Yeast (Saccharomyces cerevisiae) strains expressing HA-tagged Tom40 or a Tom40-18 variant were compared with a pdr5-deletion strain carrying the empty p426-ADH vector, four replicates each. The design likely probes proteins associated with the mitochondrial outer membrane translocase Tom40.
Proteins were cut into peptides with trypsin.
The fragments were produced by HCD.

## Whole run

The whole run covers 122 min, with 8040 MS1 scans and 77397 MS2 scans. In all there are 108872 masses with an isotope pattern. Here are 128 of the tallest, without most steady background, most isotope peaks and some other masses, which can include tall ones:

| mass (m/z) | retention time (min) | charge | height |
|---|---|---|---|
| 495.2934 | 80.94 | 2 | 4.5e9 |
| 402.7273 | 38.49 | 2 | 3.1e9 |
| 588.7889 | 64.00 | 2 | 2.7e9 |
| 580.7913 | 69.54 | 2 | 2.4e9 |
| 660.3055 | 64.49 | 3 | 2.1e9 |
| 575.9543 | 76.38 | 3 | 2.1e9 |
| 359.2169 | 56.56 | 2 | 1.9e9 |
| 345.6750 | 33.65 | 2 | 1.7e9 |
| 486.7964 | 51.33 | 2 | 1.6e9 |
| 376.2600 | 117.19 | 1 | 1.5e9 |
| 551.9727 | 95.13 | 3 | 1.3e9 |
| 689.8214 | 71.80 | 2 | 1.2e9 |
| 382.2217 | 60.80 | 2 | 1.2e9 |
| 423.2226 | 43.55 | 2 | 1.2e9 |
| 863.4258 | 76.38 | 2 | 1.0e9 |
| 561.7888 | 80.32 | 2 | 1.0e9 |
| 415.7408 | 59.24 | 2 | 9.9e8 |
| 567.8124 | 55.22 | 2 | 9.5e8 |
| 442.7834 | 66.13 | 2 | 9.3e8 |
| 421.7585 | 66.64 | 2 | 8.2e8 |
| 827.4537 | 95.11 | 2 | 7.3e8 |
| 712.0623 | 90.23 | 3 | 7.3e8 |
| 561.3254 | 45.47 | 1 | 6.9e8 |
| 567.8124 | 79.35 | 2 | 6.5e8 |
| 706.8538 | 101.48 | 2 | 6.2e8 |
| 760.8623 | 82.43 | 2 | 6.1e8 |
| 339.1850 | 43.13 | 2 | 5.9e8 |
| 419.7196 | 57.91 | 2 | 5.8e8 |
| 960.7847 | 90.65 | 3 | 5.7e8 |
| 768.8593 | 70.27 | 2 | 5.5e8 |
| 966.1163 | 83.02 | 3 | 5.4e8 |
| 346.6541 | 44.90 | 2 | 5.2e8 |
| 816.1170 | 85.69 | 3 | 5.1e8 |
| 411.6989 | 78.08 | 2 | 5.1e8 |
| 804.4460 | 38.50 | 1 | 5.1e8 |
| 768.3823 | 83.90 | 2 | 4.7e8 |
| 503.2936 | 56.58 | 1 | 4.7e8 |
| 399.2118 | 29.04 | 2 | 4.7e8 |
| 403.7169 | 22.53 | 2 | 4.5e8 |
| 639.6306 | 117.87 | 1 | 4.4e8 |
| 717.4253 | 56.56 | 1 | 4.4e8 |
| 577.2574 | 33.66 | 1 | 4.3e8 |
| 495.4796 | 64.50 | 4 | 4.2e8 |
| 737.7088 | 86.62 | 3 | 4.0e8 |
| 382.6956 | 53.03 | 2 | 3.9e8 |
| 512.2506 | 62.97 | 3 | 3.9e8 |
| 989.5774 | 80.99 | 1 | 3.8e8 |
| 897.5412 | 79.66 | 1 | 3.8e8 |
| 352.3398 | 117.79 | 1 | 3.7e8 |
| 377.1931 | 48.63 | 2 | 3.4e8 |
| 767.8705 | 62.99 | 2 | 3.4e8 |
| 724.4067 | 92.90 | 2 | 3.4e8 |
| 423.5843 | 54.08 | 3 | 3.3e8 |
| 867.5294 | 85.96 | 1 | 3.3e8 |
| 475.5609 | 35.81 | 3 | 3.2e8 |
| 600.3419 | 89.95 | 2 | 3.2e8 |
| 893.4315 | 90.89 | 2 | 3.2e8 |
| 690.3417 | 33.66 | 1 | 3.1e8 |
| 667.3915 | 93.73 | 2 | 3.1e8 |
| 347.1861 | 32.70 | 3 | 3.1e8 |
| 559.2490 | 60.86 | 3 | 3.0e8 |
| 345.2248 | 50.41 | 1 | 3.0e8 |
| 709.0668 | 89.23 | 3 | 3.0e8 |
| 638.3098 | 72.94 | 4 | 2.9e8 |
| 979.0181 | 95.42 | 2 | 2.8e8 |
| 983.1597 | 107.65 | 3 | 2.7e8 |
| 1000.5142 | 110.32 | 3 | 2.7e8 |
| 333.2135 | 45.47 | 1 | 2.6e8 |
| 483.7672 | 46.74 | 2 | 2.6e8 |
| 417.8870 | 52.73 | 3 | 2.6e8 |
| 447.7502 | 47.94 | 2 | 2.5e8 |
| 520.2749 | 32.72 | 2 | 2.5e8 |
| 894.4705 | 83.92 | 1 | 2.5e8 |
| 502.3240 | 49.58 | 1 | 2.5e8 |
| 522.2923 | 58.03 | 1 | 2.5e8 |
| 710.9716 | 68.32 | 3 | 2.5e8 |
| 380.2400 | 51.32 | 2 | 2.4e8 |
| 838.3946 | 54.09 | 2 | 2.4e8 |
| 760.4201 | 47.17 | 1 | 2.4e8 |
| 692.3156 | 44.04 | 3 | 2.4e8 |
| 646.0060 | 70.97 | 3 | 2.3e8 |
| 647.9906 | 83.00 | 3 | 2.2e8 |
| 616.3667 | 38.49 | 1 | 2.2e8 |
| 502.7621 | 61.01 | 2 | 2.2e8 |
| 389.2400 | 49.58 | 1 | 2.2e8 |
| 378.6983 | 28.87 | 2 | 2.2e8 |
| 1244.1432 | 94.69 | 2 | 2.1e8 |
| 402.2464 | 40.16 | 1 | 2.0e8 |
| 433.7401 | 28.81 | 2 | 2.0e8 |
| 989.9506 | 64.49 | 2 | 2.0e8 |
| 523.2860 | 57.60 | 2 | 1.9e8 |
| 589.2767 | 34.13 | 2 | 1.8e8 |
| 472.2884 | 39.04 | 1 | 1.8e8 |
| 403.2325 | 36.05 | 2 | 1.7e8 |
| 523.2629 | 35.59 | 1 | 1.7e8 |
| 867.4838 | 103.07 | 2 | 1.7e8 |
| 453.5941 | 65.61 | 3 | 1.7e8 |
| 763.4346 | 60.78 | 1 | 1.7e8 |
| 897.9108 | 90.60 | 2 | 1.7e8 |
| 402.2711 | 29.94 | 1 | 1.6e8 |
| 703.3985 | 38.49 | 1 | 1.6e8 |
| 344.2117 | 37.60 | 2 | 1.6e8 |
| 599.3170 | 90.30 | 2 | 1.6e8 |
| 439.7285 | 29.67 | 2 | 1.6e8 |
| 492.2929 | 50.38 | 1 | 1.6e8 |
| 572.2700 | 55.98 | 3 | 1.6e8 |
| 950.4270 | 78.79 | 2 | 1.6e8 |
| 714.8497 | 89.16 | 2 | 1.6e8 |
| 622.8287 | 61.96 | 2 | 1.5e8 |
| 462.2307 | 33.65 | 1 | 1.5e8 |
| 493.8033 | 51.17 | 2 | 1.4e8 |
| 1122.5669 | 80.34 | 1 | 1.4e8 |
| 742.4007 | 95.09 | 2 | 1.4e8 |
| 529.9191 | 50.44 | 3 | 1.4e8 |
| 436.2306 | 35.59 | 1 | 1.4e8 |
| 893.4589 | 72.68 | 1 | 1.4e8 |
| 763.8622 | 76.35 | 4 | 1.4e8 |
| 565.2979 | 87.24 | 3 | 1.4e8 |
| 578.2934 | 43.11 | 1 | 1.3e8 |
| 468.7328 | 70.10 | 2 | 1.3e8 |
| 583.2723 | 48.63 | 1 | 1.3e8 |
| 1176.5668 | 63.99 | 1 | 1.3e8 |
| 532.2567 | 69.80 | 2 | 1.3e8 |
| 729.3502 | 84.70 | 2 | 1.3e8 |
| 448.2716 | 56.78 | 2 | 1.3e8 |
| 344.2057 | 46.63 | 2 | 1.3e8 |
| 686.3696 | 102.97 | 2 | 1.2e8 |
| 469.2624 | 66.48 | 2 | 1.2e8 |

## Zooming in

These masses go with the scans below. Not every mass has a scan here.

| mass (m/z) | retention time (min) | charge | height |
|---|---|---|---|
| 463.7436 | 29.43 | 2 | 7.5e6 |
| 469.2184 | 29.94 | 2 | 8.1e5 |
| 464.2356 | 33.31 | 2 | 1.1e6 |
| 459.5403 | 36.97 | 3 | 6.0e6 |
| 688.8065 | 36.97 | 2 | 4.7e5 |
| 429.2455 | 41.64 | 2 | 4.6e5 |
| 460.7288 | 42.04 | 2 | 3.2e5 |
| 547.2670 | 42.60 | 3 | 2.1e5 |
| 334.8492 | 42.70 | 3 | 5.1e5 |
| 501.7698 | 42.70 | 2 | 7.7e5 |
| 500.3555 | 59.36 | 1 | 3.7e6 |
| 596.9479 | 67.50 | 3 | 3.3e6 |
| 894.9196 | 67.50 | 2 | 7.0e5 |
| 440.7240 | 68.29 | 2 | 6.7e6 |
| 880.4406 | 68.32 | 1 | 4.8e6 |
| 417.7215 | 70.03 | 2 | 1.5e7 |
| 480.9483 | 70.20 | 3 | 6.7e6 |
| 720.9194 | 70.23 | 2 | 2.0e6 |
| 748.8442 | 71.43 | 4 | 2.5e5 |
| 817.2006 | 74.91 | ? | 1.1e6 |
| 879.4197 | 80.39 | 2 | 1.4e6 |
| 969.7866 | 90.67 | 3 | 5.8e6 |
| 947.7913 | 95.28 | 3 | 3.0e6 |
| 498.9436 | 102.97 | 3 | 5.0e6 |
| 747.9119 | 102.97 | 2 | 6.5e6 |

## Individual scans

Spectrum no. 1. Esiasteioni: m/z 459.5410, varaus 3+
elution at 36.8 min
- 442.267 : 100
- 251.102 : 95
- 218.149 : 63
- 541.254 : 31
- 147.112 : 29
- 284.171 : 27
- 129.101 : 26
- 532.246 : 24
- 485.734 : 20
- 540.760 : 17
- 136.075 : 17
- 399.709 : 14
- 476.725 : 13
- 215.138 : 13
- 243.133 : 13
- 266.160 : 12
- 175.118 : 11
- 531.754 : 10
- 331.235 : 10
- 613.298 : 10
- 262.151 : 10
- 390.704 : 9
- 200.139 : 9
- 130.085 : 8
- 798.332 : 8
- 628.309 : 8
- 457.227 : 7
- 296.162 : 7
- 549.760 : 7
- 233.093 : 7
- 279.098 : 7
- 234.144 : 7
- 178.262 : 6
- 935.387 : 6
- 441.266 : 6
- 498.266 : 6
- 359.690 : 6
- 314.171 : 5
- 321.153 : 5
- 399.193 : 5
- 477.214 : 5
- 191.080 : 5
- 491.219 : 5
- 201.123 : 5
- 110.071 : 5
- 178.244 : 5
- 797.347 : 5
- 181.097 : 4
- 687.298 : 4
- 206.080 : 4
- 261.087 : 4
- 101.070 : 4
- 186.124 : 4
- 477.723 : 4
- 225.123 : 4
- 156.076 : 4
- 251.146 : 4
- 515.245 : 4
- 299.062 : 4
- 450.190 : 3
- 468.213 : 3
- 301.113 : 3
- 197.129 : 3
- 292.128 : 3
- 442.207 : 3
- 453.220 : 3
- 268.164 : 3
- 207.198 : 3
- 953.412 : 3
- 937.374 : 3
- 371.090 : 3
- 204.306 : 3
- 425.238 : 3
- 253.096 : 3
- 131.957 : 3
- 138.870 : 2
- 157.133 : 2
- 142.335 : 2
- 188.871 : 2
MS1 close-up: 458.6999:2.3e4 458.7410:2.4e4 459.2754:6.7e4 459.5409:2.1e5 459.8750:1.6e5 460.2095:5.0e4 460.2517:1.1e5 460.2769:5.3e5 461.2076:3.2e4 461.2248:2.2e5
Explained peaks: {"101.070": "imm Q", "110.071": "imm H", "129.101": "y1-H2O", "130.085": "y1-NH3", "136.075": "imm Y", "147.112": "y1", "186.124": "int(GK)", "251.102": "a2", "261.087": "b2-H2O", "266.160": "y2-H2O", "279.098": "b2", "284.171": "y2", "292.128": "int(YQ)", "301.113": "int(QGD)", "390.704": "y7-H2O^2+", "399.193": "y3", "399.709": "y7^2+", "457.227": "y8^2+", "476.725": "y9-H2O^2+", "477.214": "y9-NH3^2+", "485.734": "y9^2+", "498.266": "y4", "540.760": "y10-H2O^2+", "541.254": "y10-NH3^2+", "549.760": "y10^2+", "613.298": "y5"}
First choice: DYQGDGKDVDHK
Probability correct: 99%
Next best: -

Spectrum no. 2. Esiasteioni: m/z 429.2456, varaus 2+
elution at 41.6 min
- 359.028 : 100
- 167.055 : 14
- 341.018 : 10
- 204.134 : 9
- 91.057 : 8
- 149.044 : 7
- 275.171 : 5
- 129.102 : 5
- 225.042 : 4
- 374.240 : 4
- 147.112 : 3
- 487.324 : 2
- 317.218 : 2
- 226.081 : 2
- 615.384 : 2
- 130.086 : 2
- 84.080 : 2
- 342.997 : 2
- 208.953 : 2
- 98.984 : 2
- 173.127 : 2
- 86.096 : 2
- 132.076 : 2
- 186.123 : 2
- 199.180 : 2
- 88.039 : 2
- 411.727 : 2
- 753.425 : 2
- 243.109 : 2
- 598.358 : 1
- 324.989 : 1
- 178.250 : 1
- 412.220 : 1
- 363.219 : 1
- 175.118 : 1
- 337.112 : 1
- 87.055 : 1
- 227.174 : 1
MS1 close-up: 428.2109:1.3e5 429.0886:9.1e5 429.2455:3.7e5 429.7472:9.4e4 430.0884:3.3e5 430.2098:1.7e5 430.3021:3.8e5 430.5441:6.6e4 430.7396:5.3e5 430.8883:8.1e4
Explained peaks: {"84.080": "imm K-NH3", "86.096": "imm L/I", "87.055": "a1", "129.102": "y1-H2O", "130.086": "y1-NH3", "147.112": "y1", "186.123": "y2-H2O", "204.134": "y2", "226.081": "b2-NH3", "243.109": "b2", "275.171": "y3", "374.240": "y4", "487.324": "y5", "598.358": "y6-NH3", "615.384": "y6"}
First choice: NQQIVAGK
Probability correct: 99%
Next best: -

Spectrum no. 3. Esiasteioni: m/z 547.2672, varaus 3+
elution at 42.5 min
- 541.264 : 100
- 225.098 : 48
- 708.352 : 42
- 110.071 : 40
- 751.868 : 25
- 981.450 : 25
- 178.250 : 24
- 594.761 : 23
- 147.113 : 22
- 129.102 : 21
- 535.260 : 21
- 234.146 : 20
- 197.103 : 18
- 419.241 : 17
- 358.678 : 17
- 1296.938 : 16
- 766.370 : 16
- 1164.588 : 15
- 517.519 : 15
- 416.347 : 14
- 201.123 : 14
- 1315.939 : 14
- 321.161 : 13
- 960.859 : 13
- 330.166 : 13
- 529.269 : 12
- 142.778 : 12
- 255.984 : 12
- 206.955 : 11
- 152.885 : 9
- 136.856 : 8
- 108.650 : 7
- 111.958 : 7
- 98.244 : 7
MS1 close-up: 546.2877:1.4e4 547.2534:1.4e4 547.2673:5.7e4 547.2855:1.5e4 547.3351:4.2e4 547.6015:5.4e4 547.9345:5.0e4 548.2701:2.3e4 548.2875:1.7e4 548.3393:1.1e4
Explained peaks: {"110.071": "imm H", "129.102": "y1-H2O", "147.113": "y1", "197.103": "a2", "201.123": "int(IS)", "225.098": "b2", "234.146": "y2", "321.161": "b6-H2O^2+", "330.166": "b6^2+", "358.678": "b7^2+", "541.264": "parent-H2O^3+", "594.761": "b12-H2O^2+", "708.352": "y14^2+", "751.868": "y15^2+", "766.370": "y7"}
First choice: HSPISHGSAC[+71.0371]ASVTSK
Probability correct: 90%
Next best: -

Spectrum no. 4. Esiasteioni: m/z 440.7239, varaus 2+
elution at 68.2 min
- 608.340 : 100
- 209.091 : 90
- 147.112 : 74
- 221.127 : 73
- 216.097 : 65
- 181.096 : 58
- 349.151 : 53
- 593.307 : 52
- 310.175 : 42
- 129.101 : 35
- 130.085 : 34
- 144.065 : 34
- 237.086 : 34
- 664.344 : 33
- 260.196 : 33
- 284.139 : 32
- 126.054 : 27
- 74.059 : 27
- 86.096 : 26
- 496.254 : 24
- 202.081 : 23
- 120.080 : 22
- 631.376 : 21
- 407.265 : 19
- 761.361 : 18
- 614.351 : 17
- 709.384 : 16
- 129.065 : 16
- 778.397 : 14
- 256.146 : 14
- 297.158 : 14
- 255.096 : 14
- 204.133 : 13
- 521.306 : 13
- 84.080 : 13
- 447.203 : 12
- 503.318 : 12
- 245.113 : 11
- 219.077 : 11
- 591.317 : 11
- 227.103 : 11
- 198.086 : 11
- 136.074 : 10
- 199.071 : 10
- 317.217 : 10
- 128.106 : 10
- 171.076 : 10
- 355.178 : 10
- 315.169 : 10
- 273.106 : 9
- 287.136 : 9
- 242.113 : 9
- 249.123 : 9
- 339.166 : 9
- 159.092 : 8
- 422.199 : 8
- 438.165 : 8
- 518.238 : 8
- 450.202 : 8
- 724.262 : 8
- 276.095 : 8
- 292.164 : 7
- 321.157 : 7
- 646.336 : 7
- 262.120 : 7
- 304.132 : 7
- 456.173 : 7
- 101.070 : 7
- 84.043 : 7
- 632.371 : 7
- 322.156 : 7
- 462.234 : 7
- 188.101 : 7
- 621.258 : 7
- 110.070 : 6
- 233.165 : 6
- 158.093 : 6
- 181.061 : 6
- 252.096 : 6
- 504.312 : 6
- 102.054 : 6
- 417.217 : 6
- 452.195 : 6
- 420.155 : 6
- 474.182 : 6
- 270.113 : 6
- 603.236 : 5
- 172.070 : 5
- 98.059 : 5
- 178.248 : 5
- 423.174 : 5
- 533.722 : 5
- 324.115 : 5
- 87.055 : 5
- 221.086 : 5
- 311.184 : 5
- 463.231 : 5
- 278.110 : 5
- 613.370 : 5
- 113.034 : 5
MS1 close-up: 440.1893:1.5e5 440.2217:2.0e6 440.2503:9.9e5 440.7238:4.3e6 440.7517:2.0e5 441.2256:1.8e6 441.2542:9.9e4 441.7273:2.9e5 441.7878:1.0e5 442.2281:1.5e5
Explained peaks: {"74.059": "imm T", "84.043": "imm E-H2O", "84.080": "imm K-NH3", "86.096": "imm L/I", "87.055": "imm N", "102.054": "imm E", "120.080": "imm F", "129.101": "y1-H2O", "130.085": "y1-NH3", "144.065": "a1", "147.112": "y1", "245.113": "a2", "255.096": "b2-H2O", "260.196": "y2", "273.106": "b2", "349.151": "int(SNF)", "407.265": "y3", "456.173": "b4-H2O", "462.234": "int(SNFI)", "474.182": "b4", "521.306": "y4", "591.317": "y5-NH3", "603.236": "b5-H2O", "608.340": "y5", "621.258": "b5", "709.384": "y6"}
First choice: [Acetyl]-ETSNFIK
Probability correct: 85%
Next best: -

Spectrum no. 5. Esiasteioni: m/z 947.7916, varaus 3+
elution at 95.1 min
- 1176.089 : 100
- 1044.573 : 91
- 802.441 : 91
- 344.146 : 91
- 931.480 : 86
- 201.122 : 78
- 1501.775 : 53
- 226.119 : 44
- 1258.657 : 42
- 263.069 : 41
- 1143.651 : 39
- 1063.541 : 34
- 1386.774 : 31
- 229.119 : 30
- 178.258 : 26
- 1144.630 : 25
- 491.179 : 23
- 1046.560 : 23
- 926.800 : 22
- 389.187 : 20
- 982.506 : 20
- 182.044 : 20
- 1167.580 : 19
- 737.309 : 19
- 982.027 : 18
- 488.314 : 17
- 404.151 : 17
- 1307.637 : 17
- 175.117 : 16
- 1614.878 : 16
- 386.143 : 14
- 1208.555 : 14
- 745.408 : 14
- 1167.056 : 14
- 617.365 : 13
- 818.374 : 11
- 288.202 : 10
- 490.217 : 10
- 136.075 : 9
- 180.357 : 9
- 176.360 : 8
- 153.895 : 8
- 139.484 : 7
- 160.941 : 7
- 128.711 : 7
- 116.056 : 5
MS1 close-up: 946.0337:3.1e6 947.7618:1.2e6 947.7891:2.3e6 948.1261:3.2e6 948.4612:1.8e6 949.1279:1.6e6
Explained peaks: no ion series assigned
First choice: no confident match

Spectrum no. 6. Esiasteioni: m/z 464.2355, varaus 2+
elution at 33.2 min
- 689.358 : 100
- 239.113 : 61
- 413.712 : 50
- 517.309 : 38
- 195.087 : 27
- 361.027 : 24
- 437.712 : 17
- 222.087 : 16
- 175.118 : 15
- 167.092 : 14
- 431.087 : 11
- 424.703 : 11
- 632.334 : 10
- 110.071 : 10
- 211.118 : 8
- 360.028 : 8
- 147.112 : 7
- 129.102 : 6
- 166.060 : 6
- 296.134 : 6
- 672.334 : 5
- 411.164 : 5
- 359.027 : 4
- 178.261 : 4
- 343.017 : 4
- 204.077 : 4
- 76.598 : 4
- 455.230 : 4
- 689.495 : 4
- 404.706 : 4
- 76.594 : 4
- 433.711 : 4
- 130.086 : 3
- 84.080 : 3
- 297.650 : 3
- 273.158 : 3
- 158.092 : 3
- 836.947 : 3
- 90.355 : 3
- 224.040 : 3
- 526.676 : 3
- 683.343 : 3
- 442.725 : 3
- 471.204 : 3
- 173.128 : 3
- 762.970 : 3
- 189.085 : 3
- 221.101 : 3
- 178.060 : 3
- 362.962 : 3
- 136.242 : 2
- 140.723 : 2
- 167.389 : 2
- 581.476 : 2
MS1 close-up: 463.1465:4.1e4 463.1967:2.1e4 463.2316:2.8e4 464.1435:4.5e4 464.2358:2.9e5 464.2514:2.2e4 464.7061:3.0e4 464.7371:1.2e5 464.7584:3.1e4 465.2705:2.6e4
Explained peaks: {"110.071": "imm H", "158.092": "y1-NH3", "167.092": "int(HG-CO)", "175.118": "y1", "195.087": "int(HG)", "211.118": "a2", "221.101": "b2-H2O", "239.113": "b2", "296.134": "b3", "404.706": "y8-H2O^2+", "411.164": "b4", "413.712": "y8^2+", "455.230": "parent-H2O^2+", "517.309": "y5", "632.334": "y6", "672.334": "y7-NH3", "689.358": "y7"}
First choice: THGN[Deamidated]SGVVR
Probability correct: 99%
Next best: -

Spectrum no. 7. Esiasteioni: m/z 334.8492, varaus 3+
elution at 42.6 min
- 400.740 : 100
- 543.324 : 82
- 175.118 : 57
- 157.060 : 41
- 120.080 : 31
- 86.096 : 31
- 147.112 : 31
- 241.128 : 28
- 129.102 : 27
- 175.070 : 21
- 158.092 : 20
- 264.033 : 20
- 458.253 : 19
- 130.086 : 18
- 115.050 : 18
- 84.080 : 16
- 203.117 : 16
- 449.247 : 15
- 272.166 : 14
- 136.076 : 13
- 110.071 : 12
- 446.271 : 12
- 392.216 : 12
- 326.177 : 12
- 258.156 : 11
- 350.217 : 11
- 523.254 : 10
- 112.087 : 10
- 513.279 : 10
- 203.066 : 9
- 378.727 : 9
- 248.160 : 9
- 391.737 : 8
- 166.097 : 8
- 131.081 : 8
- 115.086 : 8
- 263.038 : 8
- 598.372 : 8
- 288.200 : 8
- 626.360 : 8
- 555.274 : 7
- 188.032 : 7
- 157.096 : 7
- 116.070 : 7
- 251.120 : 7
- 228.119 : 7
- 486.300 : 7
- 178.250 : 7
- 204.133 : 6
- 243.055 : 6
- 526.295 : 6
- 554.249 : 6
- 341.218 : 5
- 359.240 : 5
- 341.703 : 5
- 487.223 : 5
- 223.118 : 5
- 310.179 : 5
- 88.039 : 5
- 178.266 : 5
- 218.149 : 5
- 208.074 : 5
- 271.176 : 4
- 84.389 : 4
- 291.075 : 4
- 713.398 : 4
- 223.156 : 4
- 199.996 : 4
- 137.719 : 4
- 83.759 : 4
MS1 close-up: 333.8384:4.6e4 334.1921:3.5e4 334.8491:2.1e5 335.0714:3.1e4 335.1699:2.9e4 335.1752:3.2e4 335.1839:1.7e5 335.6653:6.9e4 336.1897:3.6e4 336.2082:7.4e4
Explained peaks: {"86.096": "imm L/I", "88.039": "imm D", "112.087": "imm R-NH3", "158.092": "y1-NH3", "175.070": "a2", "175.118": "y1", "203.066": "b2", "258.156": "int(TR)", "271.176": "y2-NH3", "272.166": "y5^2+", "288.200": "y2", "341.703": "y6-NH3^2+", "350.217": "y6^2+", "359.240": "y3", "391.737": "y7-H2O^2+", "400.740": "y7^2+", "446.271": "y4", "449.247": "y8-H2O^2+", "458.253": "y8^2+", "526.295": "y5-NH3", "543.324": "y5"}
First choice: SDTRPSALR
Probability correct: 99%
Next best: -

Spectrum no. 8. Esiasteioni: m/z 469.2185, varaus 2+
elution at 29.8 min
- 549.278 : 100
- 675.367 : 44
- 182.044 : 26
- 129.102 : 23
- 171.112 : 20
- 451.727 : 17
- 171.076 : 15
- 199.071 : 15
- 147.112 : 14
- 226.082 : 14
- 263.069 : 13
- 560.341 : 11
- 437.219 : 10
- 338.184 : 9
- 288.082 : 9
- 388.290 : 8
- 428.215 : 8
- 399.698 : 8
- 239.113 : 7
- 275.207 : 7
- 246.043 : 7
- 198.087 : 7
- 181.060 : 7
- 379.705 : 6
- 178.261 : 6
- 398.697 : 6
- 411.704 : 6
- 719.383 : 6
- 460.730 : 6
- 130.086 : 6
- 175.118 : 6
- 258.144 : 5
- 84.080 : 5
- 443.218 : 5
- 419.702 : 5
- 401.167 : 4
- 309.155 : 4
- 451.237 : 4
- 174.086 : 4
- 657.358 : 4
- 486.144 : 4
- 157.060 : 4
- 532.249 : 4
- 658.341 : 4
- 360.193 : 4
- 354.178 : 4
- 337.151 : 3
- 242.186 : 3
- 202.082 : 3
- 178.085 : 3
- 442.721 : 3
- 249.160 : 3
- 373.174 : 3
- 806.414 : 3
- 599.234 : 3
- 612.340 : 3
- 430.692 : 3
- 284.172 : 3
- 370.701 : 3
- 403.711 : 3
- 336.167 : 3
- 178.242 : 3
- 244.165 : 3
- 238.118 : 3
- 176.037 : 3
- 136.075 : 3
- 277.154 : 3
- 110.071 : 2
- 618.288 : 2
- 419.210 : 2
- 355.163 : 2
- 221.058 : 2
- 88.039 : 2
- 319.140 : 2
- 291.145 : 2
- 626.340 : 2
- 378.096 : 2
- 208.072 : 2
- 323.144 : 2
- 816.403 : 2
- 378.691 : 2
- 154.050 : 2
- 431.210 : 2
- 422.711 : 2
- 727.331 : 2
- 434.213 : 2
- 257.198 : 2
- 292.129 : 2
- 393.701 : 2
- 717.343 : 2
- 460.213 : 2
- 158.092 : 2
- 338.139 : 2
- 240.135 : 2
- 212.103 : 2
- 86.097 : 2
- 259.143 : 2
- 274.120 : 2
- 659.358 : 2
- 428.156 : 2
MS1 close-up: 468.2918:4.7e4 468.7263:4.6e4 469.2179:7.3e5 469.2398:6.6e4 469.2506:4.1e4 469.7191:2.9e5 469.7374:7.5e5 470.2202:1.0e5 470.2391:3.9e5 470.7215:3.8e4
Explained peaks: {"84.080": "imm K-NH3", "86.097": "imm L/I", "88.039": "a1", "129.102": "y1-H2O", "130.086": "y1-NH3", "147.112": "y1", "199.071": "b2-CH4SO", "257.198": "y2-H2O", "263.069": "b2", "275.207": "y2", "288.082": "int(N[Deamidated]GD)", "338.184": "y6^2+", "378.096": "b3", "379.705": "y7-CH4SO^2+", "388.290": "y3", "401.167": "int(N[Deamidated]GDL)", "411.704": "y7^2+", "437.219": "parent-CH4SO^2+", "460.213": "parent-H2O^2+", "486.144": "b5-CH4SO", "560.341": "y5", "657.358": "y6-H2O", "658.341": "y6-NH3", "675.367": "y6"}
First choice: DM[Oxidation]N[Deamidated]GDLKK
Probability correct: 99%
Next best: -

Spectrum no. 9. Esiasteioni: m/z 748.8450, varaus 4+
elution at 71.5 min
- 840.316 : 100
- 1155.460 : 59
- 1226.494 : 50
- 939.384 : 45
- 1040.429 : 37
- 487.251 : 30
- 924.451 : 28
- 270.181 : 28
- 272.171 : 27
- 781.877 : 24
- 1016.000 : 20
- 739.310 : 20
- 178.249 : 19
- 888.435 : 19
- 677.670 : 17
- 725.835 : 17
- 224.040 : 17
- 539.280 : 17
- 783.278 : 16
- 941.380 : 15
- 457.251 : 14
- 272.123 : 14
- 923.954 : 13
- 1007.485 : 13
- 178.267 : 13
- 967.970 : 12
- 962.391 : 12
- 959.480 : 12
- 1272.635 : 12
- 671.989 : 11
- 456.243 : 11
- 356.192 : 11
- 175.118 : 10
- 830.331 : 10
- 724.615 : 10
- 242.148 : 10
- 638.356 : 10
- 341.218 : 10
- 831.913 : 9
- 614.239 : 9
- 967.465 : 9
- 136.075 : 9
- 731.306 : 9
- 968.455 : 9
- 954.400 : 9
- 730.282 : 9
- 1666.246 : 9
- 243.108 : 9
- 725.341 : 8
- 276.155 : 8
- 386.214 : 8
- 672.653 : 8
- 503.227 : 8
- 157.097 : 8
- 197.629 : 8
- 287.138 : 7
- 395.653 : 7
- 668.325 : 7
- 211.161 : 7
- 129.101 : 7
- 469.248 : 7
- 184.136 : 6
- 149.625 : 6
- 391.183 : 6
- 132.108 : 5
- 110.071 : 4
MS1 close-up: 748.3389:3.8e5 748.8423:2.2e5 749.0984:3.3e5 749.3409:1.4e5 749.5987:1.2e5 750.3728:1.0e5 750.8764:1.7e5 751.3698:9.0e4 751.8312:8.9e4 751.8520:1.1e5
Explained peaks: {"110.071": "imm H", "129.101": "y1-H2O", "243.108": "b2", "356.192": "b3", "469.248": "y4-H2O", "487.251": "y4", "503.227": "b4", "668.325": "y12^2+", "677.670": "y19^3+", "725.341": "y13^2+", "730.282": "b6-NH3", "781.877": "y14^2+", "830.331": "b7-H2O", "888.435": "y16^2+", "923.954": "y17^2+", "924.451": "y17^2+ iso1", "962.391": "b8", "967.465": "y18^2+", "967.970": "y18^2+ iso1", "1007.485": "y19-NH3^2+", "1016.000": "y19^2+"}
First choice: NQIM[Oxidation]DETNPSANVLNATDHSISHPENK
Probability correct: 90%
Next best: -

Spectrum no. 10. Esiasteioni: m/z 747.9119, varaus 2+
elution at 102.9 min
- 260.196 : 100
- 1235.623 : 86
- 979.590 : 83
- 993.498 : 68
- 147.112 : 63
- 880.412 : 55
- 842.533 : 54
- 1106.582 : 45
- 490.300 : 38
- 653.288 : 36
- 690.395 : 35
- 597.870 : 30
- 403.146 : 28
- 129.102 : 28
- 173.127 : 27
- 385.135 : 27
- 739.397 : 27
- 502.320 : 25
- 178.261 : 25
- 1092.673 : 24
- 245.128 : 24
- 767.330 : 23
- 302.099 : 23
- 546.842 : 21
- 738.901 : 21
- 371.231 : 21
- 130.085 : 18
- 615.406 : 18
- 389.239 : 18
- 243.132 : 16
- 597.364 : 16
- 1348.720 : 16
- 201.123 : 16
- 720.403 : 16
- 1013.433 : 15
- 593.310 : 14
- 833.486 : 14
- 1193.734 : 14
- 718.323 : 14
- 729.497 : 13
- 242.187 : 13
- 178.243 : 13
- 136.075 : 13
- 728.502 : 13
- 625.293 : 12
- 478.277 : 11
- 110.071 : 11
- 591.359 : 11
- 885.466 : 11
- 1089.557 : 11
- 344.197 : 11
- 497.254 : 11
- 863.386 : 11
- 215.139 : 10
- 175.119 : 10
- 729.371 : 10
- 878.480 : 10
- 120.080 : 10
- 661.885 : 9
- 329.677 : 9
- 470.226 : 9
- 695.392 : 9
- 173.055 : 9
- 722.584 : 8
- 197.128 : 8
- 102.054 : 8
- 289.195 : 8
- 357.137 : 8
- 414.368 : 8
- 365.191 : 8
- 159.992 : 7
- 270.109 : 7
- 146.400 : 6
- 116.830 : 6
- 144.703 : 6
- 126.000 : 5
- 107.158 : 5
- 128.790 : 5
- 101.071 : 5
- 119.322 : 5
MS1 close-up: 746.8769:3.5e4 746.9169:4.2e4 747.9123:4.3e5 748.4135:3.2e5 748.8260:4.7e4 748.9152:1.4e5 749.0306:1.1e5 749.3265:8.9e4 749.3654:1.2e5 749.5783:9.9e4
Explained peaks: {"102.054": "imm E", "110.071": "imm H", "129.102": "y1-H2O", "130.085": "y1-NH3", "147.112": "y1", "173.055": "b2", "197.128": "int(TL-H2O)", "215.139": "int(TL)", "242.187": "y2-H2O", "243.132": "int(LE)", "260.196": "y2", "302.099": "b3", "365.191": "int(LHN)", "371.231": "y3-H2O", "385.135": "b4-H2O", "389.239": "y3", "403.146": "b4", "478.277": "int(LHNL)", "490.300": "y8^2+", "497.254": "b9^2+", "502.320": "y4", "546.842": "y9^2+", "597.364": "y10^2+", "615.406": "y5", "625.293": "a6", "653.288": "b6", "661.885": "y11^2+", "690.395": "y12^2+", "738.901": "parent-H2O^2+", "739.397": "parent-NH3^2+", "767.330": "b7", "842.533": "y7", "863.386": "b8-NH3", "880.412": "b8", "979.590": "y8", "993.498": "b9", "1089.557": "b10-NH3", "1092.673": "y9", "1106.582": "b10", "1193.734": "y10", "1235.623": "b11", "1348.720": "b12"}
First choice: DGETLHNLLLELK
Probability correct: 99%
Next best: -

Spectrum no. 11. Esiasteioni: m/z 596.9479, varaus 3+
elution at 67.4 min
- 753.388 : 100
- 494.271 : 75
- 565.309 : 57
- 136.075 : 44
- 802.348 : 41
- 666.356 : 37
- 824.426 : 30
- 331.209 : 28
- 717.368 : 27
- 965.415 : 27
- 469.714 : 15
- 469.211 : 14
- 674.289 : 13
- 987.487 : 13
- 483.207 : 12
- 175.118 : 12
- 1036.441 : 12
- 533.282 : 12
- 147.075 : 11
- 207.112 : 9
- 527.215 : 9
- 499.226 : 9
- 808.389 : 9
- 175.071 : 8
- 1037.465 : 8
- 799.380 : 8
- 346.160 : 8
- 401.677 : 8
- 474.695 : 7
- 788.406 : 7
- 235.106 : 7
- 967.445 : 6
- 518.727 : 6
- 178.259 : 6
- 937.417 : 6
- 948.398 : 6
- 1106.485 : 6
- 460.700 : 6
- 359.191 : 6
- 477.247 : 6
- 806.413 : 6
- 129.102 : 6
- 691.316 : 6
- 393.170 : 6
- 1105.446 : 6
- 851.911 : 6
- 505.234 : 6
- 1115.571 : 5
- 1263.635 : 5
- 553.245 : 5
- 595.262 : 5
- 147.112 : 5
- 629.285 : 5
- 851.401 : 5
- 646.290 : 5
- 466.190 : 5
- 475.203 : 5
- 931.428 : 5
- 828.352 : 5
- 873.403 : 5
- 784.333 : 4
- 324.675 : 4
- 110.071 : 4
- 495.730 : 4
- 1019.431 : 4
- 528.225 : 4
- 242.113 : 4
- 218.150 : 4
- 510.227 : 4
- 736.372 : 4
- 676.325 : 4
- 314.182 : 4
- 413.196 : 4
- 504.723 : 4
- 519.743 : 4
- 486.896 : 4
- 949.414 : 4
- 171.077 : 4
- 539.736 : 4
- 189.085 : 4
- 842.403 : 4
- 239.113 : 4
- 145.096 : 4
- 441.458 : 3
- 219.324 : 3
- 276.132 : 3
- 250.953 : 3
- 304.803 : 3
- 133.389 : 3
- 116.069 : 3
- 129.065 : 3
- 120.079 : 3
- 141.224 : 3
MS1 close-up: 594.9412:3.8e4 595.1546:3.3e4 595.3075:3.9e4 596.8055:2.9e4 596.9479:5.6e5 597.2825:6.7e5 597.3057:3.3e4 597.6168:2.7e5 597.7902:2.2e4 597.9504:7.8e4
Explained peaks: {"110.071": "imm H", "120.079": "imm F", "136.075": "imm Y", "147.075": "a2", "171.077": "int(ST-H2O)", "175.071": "b2", "175.118": "y1", "189.085": "int(ST)", "207.112": "int(YA-CO)", "235.106": "int(YA)", "239.113": "int(TH)", "276.132": "int(FQ)", "314.182": "y3-NH3", "324.675": "y6-H2O^2+", "331.209": "y3", "401.677": "b7^2+", "413.196": "int(HFQ)", "474.695": "b8-NH3^2+", "477.247": "y4-NH3", "483.207": "b8^2+", "494.271": "y4", "499.226": "a5", "518.727": "b9^2+", "527.215": "b5", "565.309": "y5", "646.290": "a6", "666.356": "y6", "674.289": "b6", "753.388": "y7", "784.333": "b7-H2O", "799.380": "y14-NH3^2+", "802.348": "b7", "806.413": "y8-H2O", "824.426": "y8", "842.403": "y15-H2O^2+", "851.401": "y15^2+", "937.417": "a8", "965.415": "b8", "987.487": "y9", "1036.441": "b9"}
First choice: SSNTHFQYASTAYGVR
Probability correct: 99%
Next best: -

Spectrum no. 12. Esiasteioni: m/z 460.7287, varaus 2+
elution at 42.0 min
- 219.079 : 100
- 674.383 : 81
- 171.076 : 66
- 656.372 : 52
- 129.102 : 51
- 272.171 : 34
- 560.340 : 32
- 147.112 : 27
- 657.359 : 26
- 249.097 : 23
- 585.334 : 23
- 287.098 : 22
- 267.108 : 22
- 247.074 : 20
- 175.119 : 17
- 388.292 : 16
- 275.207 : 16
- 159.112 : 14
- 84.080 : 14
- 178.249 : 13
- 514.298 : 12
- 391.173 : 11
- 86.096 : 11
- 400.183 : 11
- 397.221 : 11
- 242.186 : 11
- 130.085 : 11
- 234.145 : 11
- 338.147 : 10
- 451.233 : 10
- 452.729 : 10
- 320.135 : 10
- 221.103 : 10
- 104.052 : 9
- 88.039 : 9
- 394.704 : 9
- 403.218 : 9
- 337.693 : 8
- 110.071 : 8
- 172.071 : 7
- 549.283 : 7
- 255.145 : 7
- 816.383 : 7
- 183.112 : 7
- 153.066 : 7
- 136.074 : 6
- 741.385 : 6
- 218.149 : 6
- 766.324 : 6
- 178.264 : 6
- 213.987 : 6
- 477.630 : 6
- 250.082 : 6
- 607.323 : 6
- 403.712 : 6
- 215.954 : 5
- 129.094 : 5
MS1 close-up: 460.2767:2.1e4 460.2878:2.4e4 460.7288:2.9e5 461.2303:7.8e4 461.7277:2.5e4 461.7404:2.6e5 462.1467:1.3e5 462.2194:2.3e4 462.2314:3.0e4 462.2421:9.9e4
Relative to scan 8, the neutral mass is about 16.98 Da lighter. The peaks in common include scan 8's y1, y2, y3 and y5. Shifted by that mass, divided by the ion's charge: scan 8's y7^2+ to 403.218.
Explained peaks: {"84.080": "imm K-NH3", "86.096": "imm L/I", "88.039": "a1", "104.052": "imm M", "129.102": "y1-H2O", "130.085": "y1-NH3", "147.112": "y1", "172.071": "int(NG)", "219.079": "a2", "242.186": "int(LK)", "247.074": "b2", "275.207": "y2", "287.098": "int(NGD)", "337.693": "y6^2+", "388.292": "y3", "394.704": "y7-NH3^2+", "400.183": "int(NGDL)", "403.218": "y7^2+", "560.340": "y5", "656.372": "y6-H2O", "657.359": "y6-NH3", "674.383": "y6"}
First choice: DMNGDLKK
Probability correct: 99%
Next best: -

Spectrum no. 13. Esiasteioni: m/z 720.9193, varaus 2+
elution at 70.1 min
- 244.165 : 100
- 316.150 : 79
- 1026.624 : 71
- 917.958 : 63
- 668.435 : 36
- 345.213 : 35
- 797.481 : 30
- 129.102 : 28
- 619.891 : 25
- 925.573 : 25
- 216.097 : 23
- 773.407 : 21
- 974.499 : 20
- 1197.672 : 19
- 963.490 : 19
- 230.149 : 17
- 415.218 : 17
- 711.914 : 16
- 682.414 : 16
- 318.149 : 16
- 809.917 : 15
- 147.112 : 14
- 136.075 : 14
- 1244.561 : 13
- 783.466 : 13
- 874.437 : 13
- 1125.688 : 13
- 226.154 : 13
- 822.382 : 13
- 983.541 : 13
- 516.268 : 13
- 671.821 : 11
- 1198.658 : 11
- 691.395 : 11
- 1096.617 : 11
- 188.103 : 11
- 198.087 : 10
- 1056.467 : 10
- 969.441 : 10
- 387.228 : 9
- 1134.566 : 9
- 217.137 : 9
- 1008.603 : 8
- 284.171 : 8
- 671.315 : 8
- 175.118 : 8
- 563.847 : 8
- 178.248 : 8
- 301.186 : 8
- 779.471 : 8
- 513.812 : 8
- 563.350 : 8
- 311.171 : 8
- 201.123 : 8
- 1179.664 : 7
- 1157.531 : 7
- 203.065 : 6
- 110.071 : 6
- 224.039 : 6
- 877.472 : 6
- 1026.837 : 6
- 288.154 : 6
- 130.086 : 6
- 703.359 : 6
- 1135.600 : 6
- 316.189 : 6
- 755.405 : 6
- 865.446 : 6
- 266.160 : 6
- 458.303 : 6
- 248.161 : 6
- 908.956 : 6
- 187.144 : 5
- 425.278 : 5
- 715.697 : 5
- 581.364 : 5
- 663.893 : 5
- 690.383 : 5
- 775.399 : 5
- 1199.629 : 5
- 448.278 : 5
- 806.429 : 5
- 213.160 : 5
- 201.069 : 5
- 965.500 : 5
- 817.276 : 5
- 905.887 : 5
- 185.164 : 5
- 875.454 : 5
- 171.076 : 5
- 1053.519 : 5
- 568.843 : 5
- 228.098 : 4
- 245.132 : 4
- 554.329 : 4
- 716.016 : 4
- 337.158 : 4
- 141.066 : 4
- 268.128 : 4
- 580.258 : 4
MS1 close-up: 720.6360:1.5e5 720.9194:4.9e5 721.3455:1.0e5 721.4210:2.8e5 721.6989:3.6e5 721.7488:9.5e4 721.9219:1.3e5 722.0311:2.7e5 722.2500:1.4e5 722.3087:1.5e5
Explained peaks: {"129.102": "y1-H2O", "130.086": "y1-NH3", "147.112": "y1", "185.164": "int(LV-CO)", "201.123": "int(VT)", "203.065": "b2", "213.160": "int(LV)", "226.154": "y2-H2O", "230.149": "int(TK)", "244.165": "y2", "288.154": "a3", "316.150": "b3", "345.213": "y3", "415.218": "b4", "425.278": "int(PLIT)", "458.303": "y4", "513.812": "y9^2+", "516.268": "b5", "563.350": "y10^2+", "563.847": "y10^2+ iso1", "619.891": "y11^2+", "668.435": "y6", "711.914": "parent-H2O^2+", "773.407": "b7", "779.471": "y7-H2O", "797.481": "y7", "925.573": "y8", "983.541": "b9", "1008.603": "y9-H2O", "1026.624": "y9", "1096.617": "b10", "1125.688": "y10", "1179.664": "b11-H2O", "1197.672": "b11"}
First choice: SDLVTKEPLITPK
Probability correct: 99%
Next best: -

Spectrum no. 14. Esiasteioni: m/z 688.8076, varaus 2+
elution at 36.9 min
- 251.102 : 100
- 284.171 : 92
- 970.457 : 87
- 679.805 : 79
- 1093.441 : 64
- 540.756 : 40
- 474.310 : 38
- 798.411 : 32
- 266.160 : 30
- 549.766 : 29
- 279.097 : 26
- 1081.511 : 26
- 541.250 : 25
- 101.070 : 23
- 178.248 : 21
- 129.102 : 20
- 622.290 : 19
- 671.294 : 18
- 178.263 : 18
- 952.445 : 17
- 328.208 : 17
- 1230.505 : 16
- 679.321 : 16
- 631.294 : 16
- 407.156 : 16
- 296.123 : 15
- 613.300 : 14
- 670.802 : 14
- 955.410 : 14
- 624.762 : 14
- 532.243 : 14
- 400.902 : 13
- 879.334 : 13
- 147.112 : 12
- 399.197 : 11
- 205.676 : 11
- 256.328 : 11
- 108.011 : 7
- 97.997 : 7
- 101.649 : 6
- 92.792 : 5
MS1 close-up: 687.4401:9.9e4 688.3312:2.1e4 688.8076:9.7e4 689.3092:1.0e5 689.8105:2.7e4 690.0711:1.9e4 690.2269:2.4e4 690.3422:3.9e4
The same neutral mass as scan 1, in a different charge state and at about the same time. Recurring here: scan 1's b2, y1, y2, y3, y5 and y10^2+.
Explained peaks: {"101.070": "imm Q", "129.102": "y1-H2O", "147.112": "y1", "251.102": "a2", "266.160": "y2-H2O", "279.097": "b2", "284.171": "y2", "399.197": "y3", "407.156": "b3", "540.756": "y10-H2O^2+", "541.250": "y10-NH3^2+", "549.766": "y10^2+", "613.300": "y5", "622.290": "y11-H2O^2+", "631.294": "y11^2+", "679.805": "parent-H2O^2+", "798.411": "y7", "879.334": "b8", "952.445": "y9-H2O", "970.457": "y9", "1093.441": "b10", "1230.505": "b11"}
First choice: DYQGDGKDVDHK
Probability correct: 99%
Next best: -

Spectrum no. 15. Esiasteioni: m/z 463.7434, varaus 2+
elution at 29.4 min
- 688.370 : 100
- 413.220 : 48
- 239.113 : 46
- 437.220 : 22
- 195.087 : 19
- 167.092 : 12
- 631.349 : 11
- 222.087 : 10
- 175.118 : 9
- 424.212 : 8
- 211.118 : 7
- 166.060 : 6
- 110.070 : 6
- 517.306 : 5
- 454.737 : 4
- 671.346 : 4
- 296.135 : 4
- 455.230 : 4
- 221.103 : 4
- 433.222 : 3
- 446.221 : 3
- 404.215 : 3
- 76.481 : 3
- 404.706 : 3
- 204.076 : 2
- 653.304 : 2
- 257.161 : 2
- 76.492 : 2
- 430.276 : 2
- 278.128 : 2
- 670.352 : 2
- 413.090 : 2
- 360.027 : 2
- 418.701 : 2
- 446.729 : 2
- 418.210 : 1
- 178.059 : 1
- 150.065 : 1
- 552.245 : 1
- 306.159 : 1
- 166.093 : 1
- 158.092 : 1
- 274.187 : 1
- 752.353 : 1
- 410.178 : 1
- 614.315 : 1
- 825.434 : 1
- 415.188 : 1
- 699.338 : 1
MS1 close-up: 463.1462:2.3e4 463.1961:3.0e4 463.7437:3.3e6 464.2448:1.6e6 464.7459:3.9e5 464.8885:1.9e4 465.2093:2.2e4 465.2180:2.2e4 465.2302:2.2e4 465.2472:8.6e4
Against scan 6, this peptide measures about 0.98 Da lighter. The peaks in common include that scan's b2, b3, y1 and y5. Shifted by that mass, divided by the ion's charge: scan 6's b4 to 410.178, y6 to 631.349, y7 to 688.370, y8^2+ to 413.220.
Explained peaks: {"110.070": "imm H", "158.092": "y1-NH3", "167.092": "int(HG-CO)", "175.118": "y1", "195.087": "int(HG)", "211.118": "a2", "221.103": "b2-H2O", "239.113": "b2", "257.161": "y2-NH3", "274.187": "y2", "278.128": "b3-H2O", "296.135": "b3", "404.215": "y8-H2O^2+", "404.706": "y8-NH3^2+", "410.178": "b4", "413.220": "y8^2+", "430.276": "y4", "454.737": "parent-H2O^2+", "455.230": "parent-NH3^2+", "517.306": "y5", "631.349": "y6", "653.304": "b7", "670.352": "y7-H2O", "671.346": "y7-NH3", "688.370": "y7", "825.434": "y8"}
First choice: THGNSGVVR
Probability correct: 99%
Next best: -

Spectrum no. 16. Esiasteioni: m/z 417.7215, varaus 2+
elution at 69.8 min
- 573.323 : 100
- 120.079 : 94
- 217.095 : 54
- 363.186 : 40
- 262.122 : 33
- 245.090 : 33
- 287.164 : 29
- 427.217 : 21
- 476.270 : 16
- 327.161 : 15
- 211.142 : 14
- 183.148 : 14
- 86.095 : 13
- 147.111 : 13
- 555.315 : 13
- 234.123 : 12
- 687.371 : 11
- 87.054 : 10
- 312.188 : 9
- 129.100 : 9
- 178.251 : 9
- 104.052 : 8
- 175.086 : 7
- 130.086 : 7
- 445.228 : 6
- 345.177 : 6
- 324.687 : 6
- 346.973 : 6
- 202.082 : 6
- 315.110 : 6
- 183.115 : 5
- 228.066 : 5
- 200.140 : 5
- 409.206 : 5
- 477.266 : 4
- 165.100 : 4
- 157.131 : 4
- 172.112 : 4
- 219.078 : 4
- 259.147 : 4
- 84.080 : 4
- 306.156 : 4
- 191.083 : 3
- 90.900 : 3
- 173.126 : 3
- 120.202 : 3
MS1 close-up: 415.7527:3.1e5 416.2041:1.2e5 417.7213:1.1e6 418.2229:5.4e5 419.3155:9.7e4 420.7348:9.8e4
Explained peaks: {"84.080": "imm K-NH3", "86.095": "imm L/I", "87.054": "imm N", "120.079": "imm F", "129.100": "y1-H2O", "130.086": "y1-NH3", "147.111": "y1", "183.148": "int(PL-CO)", "211.142": "int(PL)", "234.123": "a2", "245.090": "b2-NH3", "262.122": "b2", "287.164": "y5^2+", "345.177": "y3-H2O", "363.186": "y3", "409.206": "parent-NH3^2+", "427.217": "int(PLTD)", "476.270": "y4", "555.315": "y5-H2O", "573.323": "y5", "687.371": "y6"}
First choice: FNPLTDK
Probability correct: 80%
Next best: -

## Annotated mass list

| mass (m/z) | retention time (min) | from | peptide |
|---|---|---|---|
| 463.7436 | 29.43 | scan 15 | THGNSGVVR |
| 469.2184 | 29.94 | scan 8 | DM[Oxidation]N[Deamidated]GDLKK |
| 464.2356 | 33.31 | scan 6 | THGN[Deamidated]SGVVR |
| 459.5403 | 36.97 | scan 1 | DYQGDGKDVDHK |
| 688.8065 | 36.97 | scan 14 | DYQGDGKDVDHK |
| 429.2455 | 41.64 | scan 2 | NQQIVAGK |
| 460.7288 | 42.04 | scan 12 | DMNGDLKK |
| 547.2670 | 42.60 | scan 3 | HSPISHGSAC[+71.0371]ASVTSK |
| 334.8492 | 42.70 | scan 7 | SDTRPSALR |
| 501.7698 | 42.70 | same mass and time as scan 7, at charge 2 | SDTRPSALR |
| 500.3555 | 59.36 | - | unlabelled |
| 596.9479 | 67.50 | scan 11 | SSNTHFQYASTAYGVR |
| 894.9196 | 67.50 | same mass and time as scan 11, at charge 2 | SSNTHFQYASTAYGVR |
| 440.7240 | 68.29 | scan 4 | [Acetyl]-ETSNFIK |
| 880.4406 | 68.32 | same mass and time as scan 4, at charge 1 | [Acetyl]-ETSNFIK |
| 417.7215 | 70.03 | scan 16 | FNPLTDK (uncertain) |
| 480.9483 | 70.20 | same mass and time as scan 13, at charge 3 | SDLVTKEPLITPK |
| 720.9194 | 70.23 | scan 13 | SDLVTKEPLITPK |
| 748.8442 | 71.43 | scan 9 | NQIM[Oxidation]DETNPSANVLNATDHSISHPENK |
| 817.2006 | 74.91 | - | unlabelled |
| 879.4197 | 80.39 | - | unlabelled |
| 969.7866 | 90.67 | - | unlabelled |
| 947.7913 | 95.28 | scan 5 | unlabelled |
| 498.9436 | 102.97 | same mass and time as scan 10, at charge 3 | DGETLHNLLLELK |
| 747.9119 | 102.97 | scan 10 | DGETLHNLLLELK |